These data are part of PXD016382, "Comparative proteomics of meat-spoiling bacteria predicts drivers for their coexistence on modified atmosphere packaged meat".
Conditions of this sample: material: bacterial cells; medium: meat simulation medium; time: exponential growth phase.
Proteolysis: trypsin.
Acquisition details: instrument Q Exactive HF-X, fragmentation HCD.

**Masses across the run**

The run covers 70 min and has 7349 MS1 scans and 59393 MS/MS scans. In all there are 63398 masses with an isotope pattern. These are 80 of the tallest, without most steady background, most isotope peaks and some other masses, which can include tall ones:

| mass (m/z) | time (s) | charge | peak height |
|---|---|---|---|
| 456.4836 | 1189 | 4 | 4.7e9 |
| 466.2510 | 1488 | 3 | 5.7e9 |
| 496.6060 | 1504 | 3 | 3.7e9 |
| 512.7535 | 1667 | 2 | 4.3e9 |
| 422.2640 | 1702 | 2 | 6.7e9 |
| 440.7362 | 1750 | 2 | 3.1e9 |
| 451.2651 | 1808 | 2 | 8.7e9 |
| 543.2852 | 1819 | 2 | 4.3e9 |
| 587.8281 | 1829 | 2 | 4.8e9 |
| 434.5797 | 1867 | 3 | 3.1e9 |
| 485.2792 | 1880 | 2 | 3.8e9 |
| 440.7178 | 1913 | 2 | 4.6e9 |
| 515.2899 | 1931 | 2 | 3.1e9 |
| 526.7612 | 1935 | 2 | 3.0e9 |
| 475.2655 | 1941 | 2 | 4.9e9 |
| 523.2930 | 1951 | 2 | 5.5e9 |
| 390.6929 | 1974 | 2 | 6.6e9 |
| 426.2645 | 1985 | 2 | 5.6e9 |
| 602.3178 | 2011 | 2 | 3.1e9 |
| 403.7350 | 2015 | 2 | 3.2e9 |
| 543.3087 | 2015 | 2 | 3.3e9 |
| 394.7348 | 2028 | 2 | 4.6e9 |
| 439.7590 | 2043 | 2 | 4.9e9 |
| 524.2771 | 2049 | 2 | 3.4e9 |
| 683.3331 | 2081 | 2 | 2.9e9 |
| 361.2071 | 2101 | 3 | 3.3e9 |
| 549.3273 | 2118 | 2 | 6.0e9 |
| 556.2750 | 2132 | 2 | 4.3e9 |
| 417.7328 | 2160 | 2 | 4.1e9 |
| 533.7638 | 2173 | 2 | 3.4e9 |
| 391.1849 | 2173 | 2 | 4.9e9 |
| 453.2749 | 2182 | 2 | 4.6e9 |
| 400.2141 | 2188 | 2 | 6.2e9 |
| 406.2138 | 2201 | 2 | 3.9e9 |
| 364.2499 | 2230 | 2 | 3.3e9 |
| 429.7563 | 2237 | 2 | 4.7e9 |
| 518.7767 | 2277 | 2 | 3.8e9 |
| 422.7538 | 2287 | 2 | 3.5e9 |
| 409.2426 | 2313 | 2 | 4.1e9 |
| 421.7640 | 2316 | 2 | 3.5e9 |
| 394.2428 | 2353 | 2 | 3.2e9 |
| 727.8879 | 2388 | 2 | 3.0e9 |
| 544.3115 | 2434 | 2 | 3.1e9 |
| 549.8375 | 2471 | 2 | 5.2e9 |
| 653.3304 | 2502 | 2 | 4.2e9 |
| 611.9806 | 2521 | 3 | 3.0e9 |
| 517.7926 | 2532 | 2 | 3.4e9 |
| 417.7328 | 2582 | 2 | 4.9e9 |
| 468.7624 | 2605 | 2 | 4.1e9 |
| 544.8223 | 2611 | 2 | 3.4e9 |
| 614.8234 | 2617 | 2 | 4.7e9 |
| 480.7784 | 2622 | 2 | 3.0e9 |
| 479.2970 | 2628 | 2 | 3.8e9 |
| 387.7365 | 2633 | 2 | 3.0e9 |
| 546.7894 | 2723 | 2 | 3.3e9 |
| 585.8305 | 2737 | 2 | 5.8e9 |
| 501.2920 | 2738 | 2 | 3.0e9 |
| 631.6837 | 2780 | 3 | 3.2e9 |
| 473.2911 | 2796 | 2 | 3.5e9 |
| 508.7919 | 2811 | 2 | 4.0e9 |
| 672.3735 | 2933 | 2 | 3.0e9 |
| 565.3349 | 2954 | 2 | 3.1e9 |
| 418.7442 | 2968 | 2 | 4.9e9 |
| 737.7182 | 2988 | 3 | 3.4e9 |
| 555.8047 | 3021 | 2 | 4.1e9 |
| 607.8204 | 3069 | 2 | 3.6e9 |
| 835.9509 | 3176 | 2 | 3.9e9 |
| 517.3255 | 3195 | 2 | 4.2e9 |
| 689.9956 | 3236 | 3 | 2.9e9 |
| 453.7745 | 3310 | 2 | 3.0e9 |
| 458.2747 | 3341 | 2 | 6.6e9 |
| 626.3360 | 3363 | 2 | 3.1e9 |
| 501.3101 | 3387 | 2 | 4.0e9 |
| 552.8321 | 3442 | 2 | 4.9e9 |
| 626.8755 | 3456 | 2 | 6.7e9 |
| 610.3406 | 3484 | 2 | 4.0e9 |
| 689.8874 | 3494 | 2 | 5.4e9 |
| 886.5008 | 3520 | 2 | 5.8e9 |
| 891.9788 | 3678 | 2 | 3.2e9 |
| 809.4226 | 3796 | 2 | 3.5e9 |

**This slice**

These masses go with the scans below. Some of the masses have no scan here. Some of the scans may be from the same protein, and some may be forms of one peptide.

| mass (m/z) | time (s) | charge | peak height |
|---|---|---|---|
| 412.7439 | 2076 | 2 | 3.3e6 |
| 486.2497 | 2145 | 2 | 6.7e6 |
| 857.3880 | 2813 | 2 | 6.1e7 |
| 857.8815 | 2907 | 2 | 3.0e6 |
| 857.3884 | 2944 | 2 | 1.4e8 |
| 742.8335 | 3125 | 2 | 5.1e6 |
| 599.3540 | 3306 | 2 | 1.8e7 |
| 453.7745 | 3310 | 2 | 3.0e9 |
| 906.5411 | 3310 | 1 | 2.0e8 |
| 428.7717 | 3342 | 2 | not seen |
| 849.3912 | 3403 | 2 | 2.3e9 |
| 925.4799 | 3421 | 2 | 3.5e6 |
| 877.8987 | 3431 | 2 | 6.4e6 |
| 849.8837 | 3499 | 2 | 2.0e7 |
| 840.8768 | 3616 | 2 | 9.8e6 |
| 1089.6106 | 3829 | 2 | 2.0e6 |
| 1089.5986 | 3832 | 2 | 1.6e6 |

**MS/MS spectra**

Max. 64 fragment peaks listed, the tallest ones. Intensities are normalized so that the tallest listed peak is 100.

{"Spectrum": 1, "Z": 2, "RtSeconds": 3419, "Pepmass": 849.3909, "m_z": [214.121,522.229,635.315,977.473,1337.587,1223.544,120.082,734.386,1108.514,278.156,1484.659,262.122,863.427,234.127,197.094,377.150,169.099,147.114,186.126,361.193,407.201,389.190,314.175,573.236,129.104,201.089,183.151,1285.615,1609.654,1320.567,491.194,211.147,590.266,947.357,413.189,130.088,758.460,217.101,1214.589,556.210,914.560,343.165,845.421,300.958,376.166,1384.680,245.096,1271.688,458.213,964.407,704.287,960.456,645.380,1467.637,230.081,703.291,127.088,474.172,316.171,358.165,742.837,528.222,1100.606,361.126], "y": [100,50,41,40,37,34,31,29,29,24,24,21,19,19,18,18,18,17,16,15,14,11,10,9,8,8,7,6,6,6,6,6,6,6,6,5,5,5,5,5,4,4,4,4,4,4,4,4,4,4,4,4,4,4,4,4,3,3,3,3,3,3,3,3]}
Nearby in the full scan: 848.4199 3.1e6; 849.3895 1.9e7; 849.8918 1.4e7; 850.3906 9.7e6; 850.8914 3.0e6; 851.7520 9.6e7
Explained peaks: 120.082 is imm. F, 129.104 is y1-H2O, 130.088 is y1-NH3, 147.114 is y1, 186.126 is a2, 197.094 is b2-NH3, 214.121 is b2, 230.081 is int ND, 234.127 is int NF-CO, 262.122 is int NF, 278.156 is y2, 343.165 is int NEV, 358.165 is int IDE, 361.193 is b3, 376.166 is int NFN, 377.150 is int FND, 389.190 is y3-H2O, 407.201 is y3, 458.213 is b4-NH3, 491.194 is int NFND, 522.229 is y4, 573.236 is b5-NH3, 590.266 is b5, 635.315 is y5, 703.291 is b6-H2O, 734.386 is y6, 742.837 is y12++, 845.421 is y7-H2O, 863.427 is y7, 977.473 is y8, 1108.514 is y9, 1223.544 is y10, 1320.567 is y11-NH3, 1337.587 is y11, 1467.637 is y12-NH3, 1484.659 is y12
ID: VNFNDMNEVIDEMK
ID confidence: very strong, 99%
Not ruled out: nothing close
Protein: Alcohol dehydrogenase (adhP, A0A9Q3STW0)

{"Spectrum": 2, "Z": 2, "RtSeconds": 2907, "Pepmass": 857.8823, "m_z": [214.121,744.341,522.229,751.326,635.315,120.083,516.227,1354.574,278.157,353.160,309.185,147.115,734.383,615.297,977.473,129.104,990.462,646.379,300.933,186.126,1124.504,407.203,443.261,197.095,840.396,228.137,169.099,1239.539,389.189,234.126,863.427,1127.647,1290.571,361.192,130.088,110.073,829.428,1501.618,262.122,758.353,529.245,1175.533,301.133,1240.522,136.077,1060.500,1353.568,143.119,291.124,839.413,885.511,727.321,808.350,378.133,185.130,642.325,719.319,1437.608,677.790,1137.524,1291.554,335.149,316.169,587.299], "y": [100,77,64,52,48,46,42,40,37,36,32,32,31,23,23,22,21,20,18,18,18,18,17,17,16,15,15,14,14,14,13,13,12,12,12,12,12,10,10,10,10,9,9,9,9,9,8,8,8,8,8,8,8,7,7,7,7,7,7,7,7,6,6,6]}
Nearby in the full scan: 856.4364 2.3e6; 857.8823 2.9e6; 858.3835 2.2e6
Compared with scan 1, this peptide measures about 16.98 Da heavier. Recurring here: that scan's y1, y2, y3, y4, y5, y6, y7 and y8. Moved by the same mass, divided by the ion's charge: scan 1's y11 to 1354.574, y12 to 1501.618, y12++ to 751.326.
Explained peaks: 120.083 is imm. F, 129.104 is y1-H2O, 130.088 is y1-NH3, 147.115 is y1, 186.126 is a2, 197.095 is b2-NH3, 214.121 is b2, 234.126 is int NF-CO, 262.122 is int NF, 278.157 is y2, 361.192 is b3, 378.133 is int FN(deam)D, 389.189 is y3-H2O, 407.203 is y3, 522.229 is y4, 635.315 is y5, 677.790 is y11++, 719.319 is y12-CH4SO++, 734.383 is y6, 751.326 is y12++, 808.350 is y13++, 863.427 is y7, 977.473 is y8, 1124.504 is y9, 1175.533 is b10-H2O, 1239.539 is y10, 1290.571 is b11-H2O, 1291.554 is b11-NH3, 1354.574 is y11, 1437.608 is b12, 1501.618 is y12
ID: VNFN(deam)DM(ox)NEVIDEMK
ID confidence: very strong, 98%
Not ruled out: nothing close
Protein: Alcohol dehydrogenase (adhP, A0A9Q3STW0)

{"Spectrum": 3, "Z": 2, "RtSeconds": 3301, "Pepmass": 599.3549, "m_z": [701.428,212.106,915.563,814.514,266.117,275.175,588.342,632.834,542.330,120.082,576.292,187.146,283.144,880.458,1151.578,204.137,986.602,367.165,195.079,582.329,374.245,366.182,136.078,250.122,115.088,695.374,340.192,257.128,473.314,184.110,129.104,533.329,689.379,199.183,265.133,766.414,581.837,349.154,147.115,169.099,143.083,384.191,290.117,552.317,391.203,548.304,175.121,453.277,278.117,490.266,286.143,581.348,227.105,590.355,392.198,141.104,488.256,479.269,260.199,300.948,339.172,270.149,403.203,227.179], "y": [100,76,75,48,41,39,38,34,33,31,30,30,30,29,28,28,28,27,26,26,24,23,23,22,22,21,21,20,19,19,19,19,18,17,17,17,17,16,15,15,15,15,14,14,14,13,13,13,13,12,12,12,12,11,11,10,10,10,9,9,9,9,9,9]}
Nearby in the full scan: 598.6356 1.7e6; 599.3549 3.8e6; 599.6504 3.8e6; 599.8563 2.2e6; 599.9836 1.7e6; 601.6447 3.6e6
Explained peaks: 129.104 is y1-H2O, 141.104 is int PA-CO, 147.115 is y1, 169.099 is int PA, 184.110 is a2, 195.079 is b2-NH3, 199.183 is int IL-CO, 204.137 is y2, 212.106 is b2, 227.179 is int IL, 265.133 is b3-H2O, 266.117 is b3-NH3, 270.149 is int PAT, 275.175 is y3, 283.144 is b3, 366.182 is b4-H2O, 367.165 is b4-NH3, 374.245 is y4, 384.191 is b4, 473.314 is y5, 479.269 is b5-H2O, 533.329 is y11-H2O++, 542.330 is y11++, 588.342 is y6, 701.428 is y7, 814.514 is y8, 915.563 is y9, 986.602 is y10
ID: NPATILDVVAGK
ID confidence: very strong, 99%
Not ruled out: nothing close
Protein: Glutamate 5-kinase (proB, A0A9Q3SZ42)

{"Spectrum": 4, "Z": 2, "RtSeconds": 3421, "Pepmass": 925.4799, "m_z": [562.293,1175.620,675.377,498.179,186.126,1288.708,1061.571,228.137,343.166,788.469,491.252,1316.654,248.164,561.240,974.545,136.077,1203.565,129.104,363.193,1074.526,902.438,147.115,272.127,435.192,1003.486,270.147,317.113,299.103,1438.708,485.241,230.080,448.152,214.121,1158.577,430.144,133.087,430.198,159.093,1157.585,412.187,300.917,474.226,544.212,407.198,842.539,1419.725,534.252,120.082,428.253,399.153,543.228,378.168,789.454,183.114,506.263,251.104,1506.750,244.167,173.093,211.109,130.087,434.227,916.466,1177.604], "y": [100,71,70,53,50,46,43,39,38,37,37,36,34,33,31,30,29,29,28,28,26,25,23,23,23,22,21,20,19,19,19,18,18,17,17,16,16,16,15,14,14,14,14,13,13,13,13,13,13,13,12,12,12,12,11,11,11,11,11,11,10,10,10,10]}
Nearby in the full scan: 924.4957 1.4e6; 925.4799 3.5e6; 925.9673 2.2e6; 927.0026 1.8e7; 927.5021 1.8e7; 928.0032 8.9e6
Explained peaks: 129.104 is y1-H2O, 130.087 is y1-NH3, 147.115 is y1, 159.093 is imm. W, 211.109 is b2-NH3, 228.137 is b2, 230.080 is int ND, 248.164 is y2, 299.103 is int NDS-H2O, 317.113 is int NDS, 343.166 is b3, 363.193 is y3, 412.187 is b4-H2O, 430.198 is b4, 448.152 is int NDSM, 474.226 is y4-NH3, 491.252 is y4, 543.228 is b5-H2O, 544.212 is b5-NH3, 561.240 is b5, 562.293 is y5, 675.377 is y6, 916.466 is precursor-NH3++, 974.545 is y8, 1061.571 is y9, 1175.620 is y10, 1288.708 is y11
ID: INDSMLNSWIIAQDTK as its M+1 isotope
ID confidence: very strong, 99%
Not ruled out: nothing close
Protein: Substrate-binding protein (C122C_1095, A0ABM9V8S0)

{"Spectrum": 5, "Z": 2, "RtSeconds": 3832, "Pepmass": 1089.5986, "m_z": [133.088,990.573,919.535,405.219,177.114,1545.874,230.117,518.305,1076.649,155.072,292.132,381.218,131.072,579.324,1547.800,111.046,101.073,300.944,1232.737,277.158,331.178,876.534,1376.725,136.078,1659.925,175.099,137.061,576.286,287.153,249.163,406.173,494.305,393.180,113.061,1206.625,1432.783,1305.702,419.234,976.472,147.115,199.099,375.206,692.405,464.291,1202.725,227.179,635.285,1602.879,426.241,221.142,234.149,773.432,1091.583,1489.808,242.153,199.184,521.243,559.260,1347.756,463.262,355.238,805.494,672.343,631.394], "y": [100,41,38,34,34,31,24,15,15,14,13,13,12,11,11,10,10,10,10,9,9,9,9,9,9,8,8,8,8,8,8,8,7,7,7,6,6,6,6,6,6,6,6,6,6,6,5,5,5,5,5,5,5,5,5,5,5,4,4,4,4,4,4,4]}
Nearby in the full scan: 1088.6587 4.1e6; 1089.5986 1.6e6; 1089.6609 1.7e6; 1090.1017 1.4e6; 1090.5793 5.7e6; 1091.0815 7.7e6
Explained peaks: 101.073 is imm. Q, 136.078 is imm. Y, 147.115 is y1, 234.149 is y2, 249.163 is a2, 277.158 is b2, 355.238 is int QLL, 381.218 is y3, 405.219 is b3, 426.241 is int PNTL, 494.305 is y4, 518.305 is b4, 631.394 is b5, 919.535 is y8, 976.472 is b8, 990.573 is y9, 1202.725 is y11, 1432.783 is y13, 1547.800 is y14
ID: LYQLLDDDLVAPNTLIFSK
ID confidence: very strong, 99%
Not ruled out: nothing close
Protein: Substrate-binding protein (C122C_1095, A0ABM9V8S0)
Likely co-fragmented peptide: TQYQNPTDGVSIALIDFGLK (2+, m/z 1090.58): 230.117 is b2, 393.180 is b3, 464.291 is y4, 521.243 is b4, 579.324 is y5, 635.285 is b5, 692.405 is y6, 805.494 is y7, 876.534 is y8, 1076.649 is y10, 1232.737 is y12, 1545.874 is y15, 1659.925 is y16

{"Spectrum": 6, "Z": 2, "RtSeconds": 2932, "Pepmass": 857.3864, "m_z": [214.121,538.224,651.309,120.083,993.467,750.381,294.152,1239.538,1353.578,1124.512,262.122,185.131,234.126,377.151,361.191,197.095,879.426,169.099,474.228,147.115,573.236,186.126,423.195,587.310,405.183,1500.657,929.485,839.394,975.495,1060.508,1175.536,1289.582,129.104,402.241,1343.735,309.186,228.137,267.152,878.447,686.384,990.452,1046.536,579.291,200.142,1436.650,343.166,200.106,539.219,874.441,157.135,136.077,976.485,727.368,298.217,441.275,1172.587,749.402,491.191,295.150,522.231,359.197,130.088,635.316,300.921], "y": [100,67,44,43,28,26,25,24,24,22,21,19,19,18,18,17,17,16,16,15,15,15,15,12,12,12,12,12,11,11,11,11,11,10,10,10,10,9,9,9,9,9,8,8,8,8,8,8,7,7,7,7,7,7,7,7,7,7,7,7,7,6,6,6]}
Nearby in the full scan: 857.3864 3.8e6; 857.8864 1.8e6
Compared with scan 2, this peptide measures about 0.99 Da lighter. Recurring here: that scan's b2, b3, y1, y9 and y10. Shifted by that mass: scan 2's y11 to 1353.578, y12 to 1500.657.
Explained peaks: 120.083 is imm. F, 129.104 is y1-H2O, 130.088 is y1-NH3, 147.115 is y1, 186.126 is a2, 197.095 is b2-NH3, 214.121 is b2, 234.126 is int NF-CO, 262.122 is int NF, 294.152 is y2, 343.166 is int NEV, 359.197 is y3-CH4SO, 361.191 is b3, 377.151 is int FND, 405.183 is y3-H2O, 423.195 is y3, 474.228 is y4-CH4SO, 491.191 is int NFND, 538.224 is y4, 573.236 is b5-NH3, 587.310 is y5-CH4SO, 651.309 is y5, 686.384 is y6-CH4SO, 750.381 is y6, 879.426 is y7, 993.467 is y8, 1060.508 is y9-CH4SO, 1124.512 is y9, 1175.536 is y10-CH4SO, 1239.538 is y10, 1289.582 is y11-CH4SO, 1353.578 is y11, 1436.650 is y12-CH4SO, 1500.657 is y12
ID: VNFNDMNEVIDEM(ox)K
ID confidence: very strong, 99%
Not ruled out: nothing close
Protein: Alcohol dehydrogenase (adhP, A0A9Q3STW0)

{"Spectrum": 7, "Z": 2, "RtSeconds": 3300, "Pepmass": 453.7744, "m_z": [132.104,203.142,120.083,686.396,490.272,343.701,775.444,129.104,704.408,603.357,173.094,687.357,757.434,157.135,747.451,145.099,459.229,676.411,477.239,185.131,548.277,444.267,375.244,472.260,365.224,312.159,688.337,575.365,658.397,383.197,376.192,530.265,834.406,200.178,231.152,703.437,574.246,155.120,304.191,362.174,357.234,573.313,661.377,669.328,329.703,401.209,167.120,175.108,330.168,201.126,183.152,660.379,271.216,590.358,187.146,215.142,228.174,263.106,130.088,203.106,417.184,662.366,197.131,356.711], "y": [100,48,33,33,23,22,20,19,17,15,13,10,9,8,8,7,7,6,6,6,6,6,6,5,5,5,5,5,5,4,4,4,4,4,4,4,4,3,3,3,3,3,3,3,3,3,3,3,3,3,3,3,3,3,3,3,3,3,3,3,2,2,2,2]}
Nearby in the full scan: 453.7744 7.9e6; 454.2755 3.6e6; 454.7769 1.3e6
Explained peaks: 120.083 is imm. F, 132.104 is y1, 145.099 is int TA-CO, 173.094 is int TA, 185.131 is y2-H2O, 187.146 is int LT-CO, 197.131 is int LT-H2O, 200.178 is a2, 203.142 is y2, 215.142 is int LT, 228.174 is b2, 263.106 is int FD, 304.191 is y3, 312.159 is int DLT-H2O, 330.168 is int DLT, 343.701 is b6-H2O++, 357.234 is b3-H2O, 362.174 is int VFD, 375.244 is b3, 376.192 is int FDL, 401.209 is int DLTA, 472.260 is b4-H2O, 477.239 is int FDLT, 490.272 is b4, 575.365 is a5, 603.357 is b5, 676.411 is a6, 686.396 is b6-H2O, 704.408 is b6, 747.451 is a7, 757.434 is b7-H2O, 775.444 is b7
ID: KVFDLTAL
ID confidence: very strong, 99%
Not ruled out: nothing close
Protein: Alcohol dehydrogenase (adhP, A0A9Q3STW0)

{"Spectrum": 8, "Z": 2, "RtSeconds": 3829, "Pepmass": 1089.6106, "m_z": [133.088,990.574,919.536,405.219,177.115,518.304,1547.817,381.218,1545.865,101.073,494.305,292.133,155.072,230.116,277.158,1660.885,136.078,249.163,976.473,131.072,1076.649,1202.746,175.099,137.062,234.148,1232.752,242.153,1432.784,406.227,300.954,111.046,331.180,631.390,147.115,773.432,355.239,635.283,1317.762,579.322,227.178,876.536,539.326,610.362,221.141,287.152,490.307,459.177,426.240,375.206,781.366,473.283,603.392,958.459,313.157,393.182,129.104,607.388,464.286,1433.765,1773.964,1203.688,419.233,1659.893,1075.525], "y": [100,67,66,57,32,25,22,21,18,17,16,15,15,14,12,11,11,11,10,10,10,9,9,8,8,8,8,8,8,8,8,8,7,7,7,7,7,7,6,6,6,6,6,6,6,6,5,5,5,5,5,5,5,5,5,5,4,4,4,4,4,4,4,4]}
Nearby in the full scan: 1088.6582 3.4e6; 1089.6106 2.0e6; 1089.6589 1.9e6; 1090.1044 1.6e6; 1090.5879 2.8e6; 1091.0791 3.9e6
The same precursor as scan 5 and at about the same time. Shared peaks include that scan's y1, y2, y3, y4, y8, y9, y13 and y14.
Explained peaks: 101.073 is imm. Q, 129.104 is y1-H2O, 136.078 is imm. Y, 147.115 is y1, 227.178 is int LL, 234.148 is y2, 242.153 is int QL, 249.163 is a2, 277.158 is b2, 292.133 is int YQ, 313.157 is int PNT, 355.239 is int QLL, 381.218 is y3, 405.219 is b3, 426.240 is int PNTL, 459.177 is int LDDD, 490.307 is a4, 494.305 is y4, 518.304 is b4, 539.326 is int PNTLI, 603.392 is a5, 607.388 is y5, 631.390 is b5, 919.536 is y8, 958.459 is b8-H2O, 976.473 is b8, 990.574 is y9, 1317.762 is y12, 1432.784 is y13, 1547.817 is y14, 1660.885 is y15
ID: LYQLLDDDLVAPNTLIFSK
ID confidence: strong, 90%
Not ruled out: nothing close
Protein: Substrate-binding protein (C122C_1095, A0ABM9V8S0)
Likely co-fragmented peptide: TQYQNPTDGVSIALIDFGLK (2+, m/z 1090.58): 230.116 is b2, 393.182 is b3, 579.322 is y5, 635.283 is b5, 876.536 is y8, 1076.649 is y10, 1545.865 is y15

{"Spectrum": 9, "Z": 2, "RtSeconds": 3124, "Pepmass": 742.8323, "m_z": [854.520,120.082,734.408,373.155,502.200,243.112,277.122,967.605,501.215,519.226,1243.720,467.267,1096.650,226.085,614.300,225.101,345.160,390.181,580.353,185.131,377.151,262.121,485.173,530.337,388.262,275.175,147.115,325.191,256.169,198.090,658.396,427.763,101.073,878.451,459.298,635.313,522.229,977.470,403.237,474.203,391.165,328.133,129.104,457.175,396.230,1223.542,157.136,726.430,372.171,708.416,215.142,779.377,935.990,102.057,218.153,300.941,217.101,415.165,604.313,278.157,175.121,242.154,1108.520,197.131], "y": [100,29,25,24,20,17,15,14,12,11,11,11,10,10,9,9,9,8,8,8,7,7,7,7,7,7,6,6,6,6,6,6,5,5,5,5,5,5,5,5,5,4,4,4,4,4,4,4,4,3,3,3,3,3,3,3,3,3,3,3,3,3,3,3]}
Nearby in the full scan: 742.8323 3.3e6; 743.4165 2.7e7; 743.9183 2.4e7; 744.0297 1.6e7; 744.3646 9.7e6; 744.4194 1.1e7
Against scan 1, this peptide measures about 213.12 Da lighter. Shared peaks include scan 1's y1, y2, y4, y5, y8, y9 and y10. Moved by the same mass: that scan's b5 to 377.151 (b3 here).
Explained peaks: 102.057 is imm. E, 120.082 is imm. F, 129.104 is y1-H2O, 147.115 is y1, 262.121 is b2, 278.157 is y2, 377.151 is b3, 522.229 is y4, 635.313 is y5, 977.470 is y8, 1108.520 is y9, 1223.542 is y10
ID: FNDMNEVIDEMK
ID confidence: strong, 90%
Not ruled out: nothing close
Protein: Alcohol dehydrogenase (adhP, A0A9Q3STW0)

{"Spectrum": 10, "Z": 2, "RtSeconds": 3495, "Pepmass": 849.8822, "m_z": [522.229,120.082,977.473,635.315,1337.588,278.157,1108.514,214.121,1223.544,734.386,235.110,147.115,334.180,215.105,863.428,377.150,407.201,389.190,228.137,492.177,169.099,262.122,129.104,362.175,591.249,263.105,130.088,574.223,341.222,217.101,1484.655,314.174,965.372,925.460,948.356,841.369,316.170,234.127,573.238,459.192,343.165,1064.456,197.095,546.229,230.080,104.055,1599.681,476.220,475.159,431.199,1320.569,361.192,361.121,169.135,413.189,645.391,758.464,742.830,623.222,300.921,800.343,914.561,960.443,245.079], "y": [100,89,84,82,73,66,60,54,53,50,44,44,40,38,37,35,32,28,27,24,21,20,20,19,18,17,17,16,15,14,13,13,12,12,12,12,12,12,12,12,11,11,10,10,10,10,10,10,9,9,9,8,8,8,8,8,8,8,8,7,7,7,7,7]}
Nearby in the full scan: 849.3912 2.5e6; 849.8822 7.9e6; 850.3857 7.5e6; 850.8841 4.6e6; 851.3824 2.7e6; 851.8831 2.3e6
Relative to scan 1, this peptide measures about 0.98 Da heavier. Shared peaks include scan 1's y6, y7, y8, y9, y10, y11, y12 and y12++. Moved by the same mass: that scan's b2 to 215.105, b3 to 362.175, b5 to 591.249.
Explained peaks: 104.055 is imm. M, 120.082 is imm. F, 129.104 is y1-H2O, 130.088 is y1-NH3, 147.115 is y1, 197.095 is b2-H2O, 215.105 is b2, 230.080 is int ND, 234.127 is int FN-CO, 235.110 is int N(deam)F-CO, 245.079 is int DE, 262.122 is int FN, 263.105 is int N(deam)F, 278.157 is y2, 334.180 is a3, 343.165 is int NEV, 361.121 is int NDM, 362.175 is b3, 377.150 is int N(deam)FN, 389.190 is y3-H2O, 407.201 is y3, 459.192 is b4-NH3, 476.220 is b4, 492.177 is int N(deam)FND, 522.229 is y4, 573.238 is b5-H2O, 574.223 is b5-NH3, 591.249 is b5, 635.315 is y5, 734.386 is y6, 742.830 is y12++, 800.343 is y13++, 841.369 is precursor-NH3++, 863.428 is y7, 948.356 is b8-NH3, 960.443 is y8-NH3, 965.372 is b8, 977.473 is y8, 1064.456 is b9, 1108.514 is y9, 1223.544 is y10, 1320.569 is y11-NH3, 1337.588 is y11, 1484.655 is y12, 1599.681 is y13
ID: VN(deam)FNDMNEVIDEMK
ID confidence: strong, 95%
Not ruled out: nothing close
Protein: Alcohol dehydrogenase (adhP, A0A9Q3STW0)

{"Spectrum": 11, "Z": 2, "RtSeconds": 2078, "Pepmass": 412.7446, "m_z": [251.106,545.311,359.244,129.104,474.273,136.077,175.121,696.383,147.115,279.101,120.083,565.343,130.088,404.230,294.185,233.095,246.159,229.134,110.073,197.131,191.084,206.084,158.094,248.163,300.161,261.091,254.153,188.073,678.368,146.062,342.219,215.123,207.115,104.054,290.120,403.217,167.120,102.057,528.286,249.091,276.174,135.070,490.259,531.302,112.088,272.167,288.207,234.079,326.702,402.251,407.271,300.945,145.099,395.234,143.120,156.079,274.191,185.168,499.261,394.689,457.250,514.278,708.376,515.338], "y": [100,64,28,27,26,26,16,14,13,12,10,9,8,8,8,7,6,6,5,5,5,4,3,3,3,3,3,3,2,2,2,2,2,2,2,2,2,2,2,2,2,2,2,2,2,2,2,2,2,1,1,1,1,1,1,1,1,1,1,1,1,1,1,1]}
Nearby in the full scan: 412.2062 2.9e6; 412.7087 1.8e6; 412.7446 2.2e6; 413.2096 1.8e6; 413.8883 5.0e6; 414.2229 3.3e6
Explained peaks: 104.054 is imm. M, 120.083 is imm. F, 129.104 is y1-H2O, 130.088 is y1-NH3, 147.115 is y1, 276.174 is y2-H2O, 294.185 is y2, 404.230 is precursor-NH3++, 407.271 is y3, 514.278 is b5-NH3, 531.302 is b5, 565.343 is y5, 678.368 is b6, 696.383 is y6
ID: KMGTLFK
ID confidence: very strong, 99%
Not ruled out: nothing close
Protein: Glutamate 5-kinase (proB, A0A9Q3SZ42)
Likely co-fragmented peptide: DYADIAR (2+, m/z 412.21): 175.121 is y1, 246.159 is y2, 279.101 is b2, 359.244 is y3, 474.273 is y4, 545.311 is y5, 708.376 is y6

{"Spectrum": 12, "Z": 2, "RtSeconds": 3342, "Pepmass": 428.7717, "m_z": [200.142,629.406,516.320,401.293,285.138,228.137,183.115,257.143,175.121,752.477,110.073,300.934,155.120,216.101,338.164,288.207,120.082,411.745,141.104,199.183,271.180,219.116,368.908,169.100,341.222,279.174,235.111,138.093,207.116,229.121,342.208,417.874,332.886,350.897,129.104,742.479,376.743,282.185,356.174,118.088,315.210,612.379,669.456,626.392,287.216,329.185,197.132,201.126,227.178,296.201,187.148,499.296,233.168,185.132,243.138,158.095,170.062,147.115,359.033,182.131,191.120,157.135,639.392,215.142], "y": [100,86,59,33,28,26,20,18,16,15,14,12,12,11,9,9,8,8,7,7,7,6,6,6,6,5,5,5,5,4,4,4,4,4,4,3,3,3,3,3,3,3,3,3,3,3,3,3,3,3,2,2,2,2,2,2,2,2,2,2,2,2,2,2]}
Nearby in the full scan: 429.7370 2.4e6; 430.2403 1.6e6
Explained peaks: 158.095 is y1-NH3, 175.121 is y1, 199.183 is int LI-CO, 200.142 is a2, 201.126 is int ID-CO, 227.178 is int LI, 228.137 is b2, 229.121 is int ID, 271.180 is y2-NH3, 288.207 is y2, 315.210 is y5++, 341.222 is b3, 342.208 is int LID, 401.293 is y3, 499.296 is y4-NH3, 516.320 is y4, 612.379 is y5-NH3, 629.406 is y5
ID: NLIDILR
ID confidence: very strong, 99%
Not ruled out: nothing close
Protein: ABC transporter permease (C122C_1153, A0A9Q3XV71)

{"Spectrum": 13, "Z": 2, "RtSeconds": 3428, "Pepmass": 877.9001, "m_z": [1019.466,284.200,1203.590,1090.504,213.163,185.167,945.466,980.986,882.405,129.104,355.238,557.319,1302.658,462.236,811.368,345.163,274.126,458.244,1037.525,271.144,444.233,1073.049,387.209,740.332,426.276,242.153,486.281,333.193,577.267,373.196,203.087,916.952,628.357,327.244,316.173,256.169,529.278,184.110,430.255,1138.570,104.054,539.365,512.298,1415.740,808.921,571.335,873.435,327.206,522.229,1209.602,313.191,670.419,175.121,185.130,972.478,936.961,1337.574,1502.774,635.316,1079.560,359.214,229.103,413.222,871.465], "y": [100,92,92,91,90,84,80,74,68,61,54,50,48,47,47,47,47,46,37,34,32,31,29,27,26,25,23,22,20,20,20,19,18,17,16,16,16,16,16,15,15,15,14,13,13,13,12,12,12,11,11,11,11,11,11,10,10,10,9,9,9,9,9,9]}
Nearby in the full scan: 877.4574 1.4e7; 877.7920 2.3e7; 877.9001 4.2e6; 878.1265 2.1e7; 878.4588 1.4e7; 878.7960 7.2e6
Explained peaks: 104.054 is imm. M, 129.104 is a1, 271.144 is b2, 522.229 is y4, 635.316 is y5, 1090.504 is y9-H2O, 1337.574 is y11
ID: (cam)-VNFNDMNEVIDEMK
ID confidence: weak, 40%
Not ruled out: nothing close
Protein: Alcohol dehydrogenase (adhP, A0A9Q3STW0), if the peptide is right

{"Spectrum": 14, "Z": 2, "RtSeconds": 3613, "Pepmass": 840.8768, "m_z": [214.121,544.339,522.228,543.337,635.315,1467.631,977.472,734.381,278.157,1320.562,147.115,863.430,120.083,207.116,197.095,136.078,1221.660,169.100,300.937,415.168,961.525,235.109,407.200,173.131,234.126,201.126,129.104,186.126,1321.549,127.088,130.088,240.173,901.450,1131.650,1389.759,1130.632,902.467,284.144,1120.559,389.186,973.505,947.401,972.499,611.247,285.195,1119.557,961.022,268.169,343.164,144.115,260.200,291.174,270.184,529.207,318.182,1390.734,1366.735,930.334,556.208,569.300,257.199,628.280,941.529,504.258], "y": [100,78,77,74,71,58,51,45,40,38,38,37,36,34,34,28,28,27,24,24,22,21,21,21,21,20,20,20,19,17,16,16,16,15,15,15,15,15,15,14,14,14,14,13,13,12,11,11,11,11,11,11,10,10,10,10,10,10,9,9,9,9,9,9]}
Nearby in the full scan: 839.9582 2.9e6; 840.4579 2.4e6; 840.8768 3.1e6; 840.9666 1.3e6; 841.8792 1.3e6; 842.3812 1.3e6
Relative to scan 1, the neutral mass is about 17.03 Da lighter. Recurring here: that scan's y1, y2, y3, y4, y5, y6, y7 and y8. Moved by the same mass: that scan's y11 to 1320.562, y12 to 1467.631.
Explained peaks: 120.083 is imm. F, 129.104 is y1-H2O, 130.088 is y1-NH3, 147.115 is y1, 186.126 is a2, 197.095 is b2-NH3, 214.121 is b2, 278.157 is y2, 343.164 is int NEV, 407.200 is y3, 522.228 is y4, 556.208 is b5-NH3, 635.315 is y5, 734.381 is y6, 863.430 is y7, 930.334 is b8-NH3, 977.472 is y8, 1320.562 is y11, 1467.631 is y12
ID: VNFN(-nh3)DMNEVIDEMK
ID confidence: moderate, 75%
Not ruled out: nothing close
Protein: Alcohol dehydrogenase (adhP, A0A9Q3STW0), if the peptide is right

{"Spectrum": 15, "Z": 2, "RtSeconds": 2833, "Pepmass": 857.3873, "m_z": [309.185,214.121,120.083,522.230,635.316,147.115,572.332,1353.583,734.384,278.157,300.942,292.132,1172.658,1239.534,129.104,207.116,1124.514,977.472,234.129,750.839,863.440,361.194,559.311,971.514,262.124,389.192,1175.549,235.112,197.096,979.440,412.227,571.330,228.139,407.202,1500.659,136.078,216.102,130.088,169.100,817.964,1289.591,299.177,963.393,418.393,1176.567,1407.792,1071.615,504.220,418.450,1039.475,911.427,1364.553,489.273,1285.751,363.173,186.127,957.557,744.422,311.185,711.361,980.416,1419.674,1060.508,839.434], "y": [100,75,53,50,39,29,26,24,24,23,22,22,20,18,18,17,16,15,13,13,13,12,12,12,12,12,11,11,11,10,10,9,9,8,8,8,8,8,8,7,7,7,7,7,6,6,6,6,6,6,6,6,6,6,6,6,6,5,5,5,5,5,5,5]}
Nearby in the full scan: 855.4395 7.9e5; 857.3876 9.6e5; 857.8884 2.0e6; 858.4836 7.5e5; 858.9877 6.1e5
The same precursor as scan 6, but 2 min earlier. A modification may sit on another residue here, which would move the fragments between the two sites. Shared peaks include scan 6's b2, b3, y1, y9, y10, y11 and y12.
Explained peaks: 120.083 is imm. F, 129.104 is y1-H2O, 130.088 is y1-NH3, 147.115 is y1, 186.127 is a2, 197.096 is b2-NH3, 214.121 is b2, 234.129 is int NF-CO, 262.124 is int NF, 278.157 is y2, 361.194 is b3, 389.192 is y3-H2O, 407.202 is y3, 504.220 is y4-H2O, 522.230 is y4, 635.316 is y5, 734.384 is y6, 750.839 is y12++, 977.472 is y8, 1060.508 is y9-CH4SO, 1124.514 is y9, 1239.534 is y10, 1289.591 is y11-CH4SO, 1353.583 is y11, 1500.659 is y12
ID: VNFNDM(ox)NEVIDEMK
ID confidence: very strong, 99%
Not ruled out: nothing close
Protein: Alcohol dehydrogenase (adhP, A0A9Q3STW0)

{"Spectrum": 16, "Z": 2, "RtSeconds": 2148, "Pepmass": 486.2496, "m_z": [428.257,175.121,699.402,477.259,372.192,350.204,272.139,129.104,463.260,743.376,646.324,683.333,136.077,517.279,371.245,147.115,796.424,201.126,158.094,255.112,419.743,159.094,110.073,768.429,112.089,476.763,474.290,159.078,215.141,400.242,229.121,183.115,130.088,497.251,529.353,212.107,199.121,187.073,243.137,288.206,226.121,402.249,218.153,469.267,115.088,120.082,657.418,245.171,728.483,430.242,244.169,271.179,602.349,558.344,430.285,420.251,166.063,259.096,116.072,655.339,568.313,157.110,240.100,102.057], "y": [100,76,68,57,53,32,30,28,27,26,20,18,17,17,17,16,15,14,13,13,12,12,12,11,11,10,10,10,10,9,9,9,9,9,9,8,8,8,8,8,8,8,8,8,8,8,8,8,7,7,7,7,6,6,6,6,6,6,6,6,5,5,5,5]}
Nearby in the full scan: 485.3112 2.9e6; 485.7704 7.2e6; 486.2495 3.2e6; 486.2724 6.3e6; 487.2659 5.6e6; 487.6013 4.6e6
Explained peaks: 102.057 is imm. E, 112.089 is imm. R-NH3, 157.110 is y1-H2O, 158.094 is y1-NH3, 175.121 is y1, 201.126 is a2, 229.121 is b2, 272.139 is y2-NH3, 372.192 is y6++, 402.249 is y3, 517.279 is y4, 646.324 is y5, 655.339 is a6, 683.333 is b6, 743.376 is y6
ID: LDPEDLNR
ID confidence: very strong, 99%
Not ruled out: nothing close
Protein: Substrate-binding protein (C122C_1095, A0ABM9V8S0)

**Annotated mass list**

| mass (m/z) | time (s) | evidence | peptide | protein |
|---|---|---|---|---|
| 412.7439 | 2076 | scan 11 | KMGTLFK | proB |
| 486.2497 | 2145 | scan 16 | LDPEDLNR | Substrate-binding protein (A0ABM9V8S0) |
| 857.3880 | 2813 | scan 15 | VNFNDM(ox)NEVIDEMK | adhP |
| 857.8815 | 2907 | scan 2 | VNFN(deam)DM(ox)NEVIDEMK | adhP |
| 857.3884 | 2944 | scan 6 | VNFNDMNEVIDEM(ox)K | adhP |
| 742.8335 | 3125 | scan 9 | FNDMNEVIDEMK | adhP |
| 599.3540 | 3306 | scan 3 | NPATILDVVAGK | proB |
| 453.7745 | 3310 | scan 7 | KVFDLTAL | adhP |
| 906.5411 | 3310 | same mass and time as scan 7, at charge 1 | KVFDLTAL | adhP |
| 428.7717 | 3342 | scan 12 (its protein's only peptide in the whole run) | NLIDILR | ABC transporter permease (A0A9Q3XV71) (rests on one peptide) |
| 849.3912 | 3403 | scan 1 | VNFNDMNEVIDEMK | adhP |
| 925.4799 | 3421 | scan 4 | INDSMLNSWIIAQDTK as its M+1 isotope | Substrate-binding protein (A0ABM9V8S0) |
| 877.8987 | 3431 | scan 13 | (cam)-VNFNDMNEVIDEMK (only a guess) | adhP, if the peptide is right |
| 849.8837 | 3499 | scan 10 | VN(deam)FNDMNEVIDEMK | adhP |
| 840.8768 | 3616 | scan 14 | VNFN(-nh3)DMNEVIDEMK (uncertain) | adhP, if the peptide is right |
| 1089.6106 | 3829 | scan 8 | LYQLLDDDLVAPNTLIFSK | Substrate-binding protein (A0ABM9V8S0) |
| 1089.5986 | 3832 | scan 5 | LYQLLDDDLVAPNTLIFSK | Substrate-binding protein (A0ABM9V8S0) |

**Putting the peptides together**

- Scans 1, 2, 6, 7, 9, 10 and 15: 3 peptides of Alcohol dehydrogenase (adhP, A0A9Q3STW0). These scans cover residues 323-336 and 344-351 of its 351 residues. Scans 13 and 14 may belong here too.
- Scans 3 and 11: 2 peptides of Glutamate 5-kinase (proB, A0A9Q3SZ42). These scans cover residues 251-269 of its 271 residues.
- Scans 4, 5, 8 and 16: 3 peptides of Substrate-binding protein (C122C_1095, A0ABM9V8S0). These scans cover residues 57-64, 102-120 and 137-152 of its 153 residues.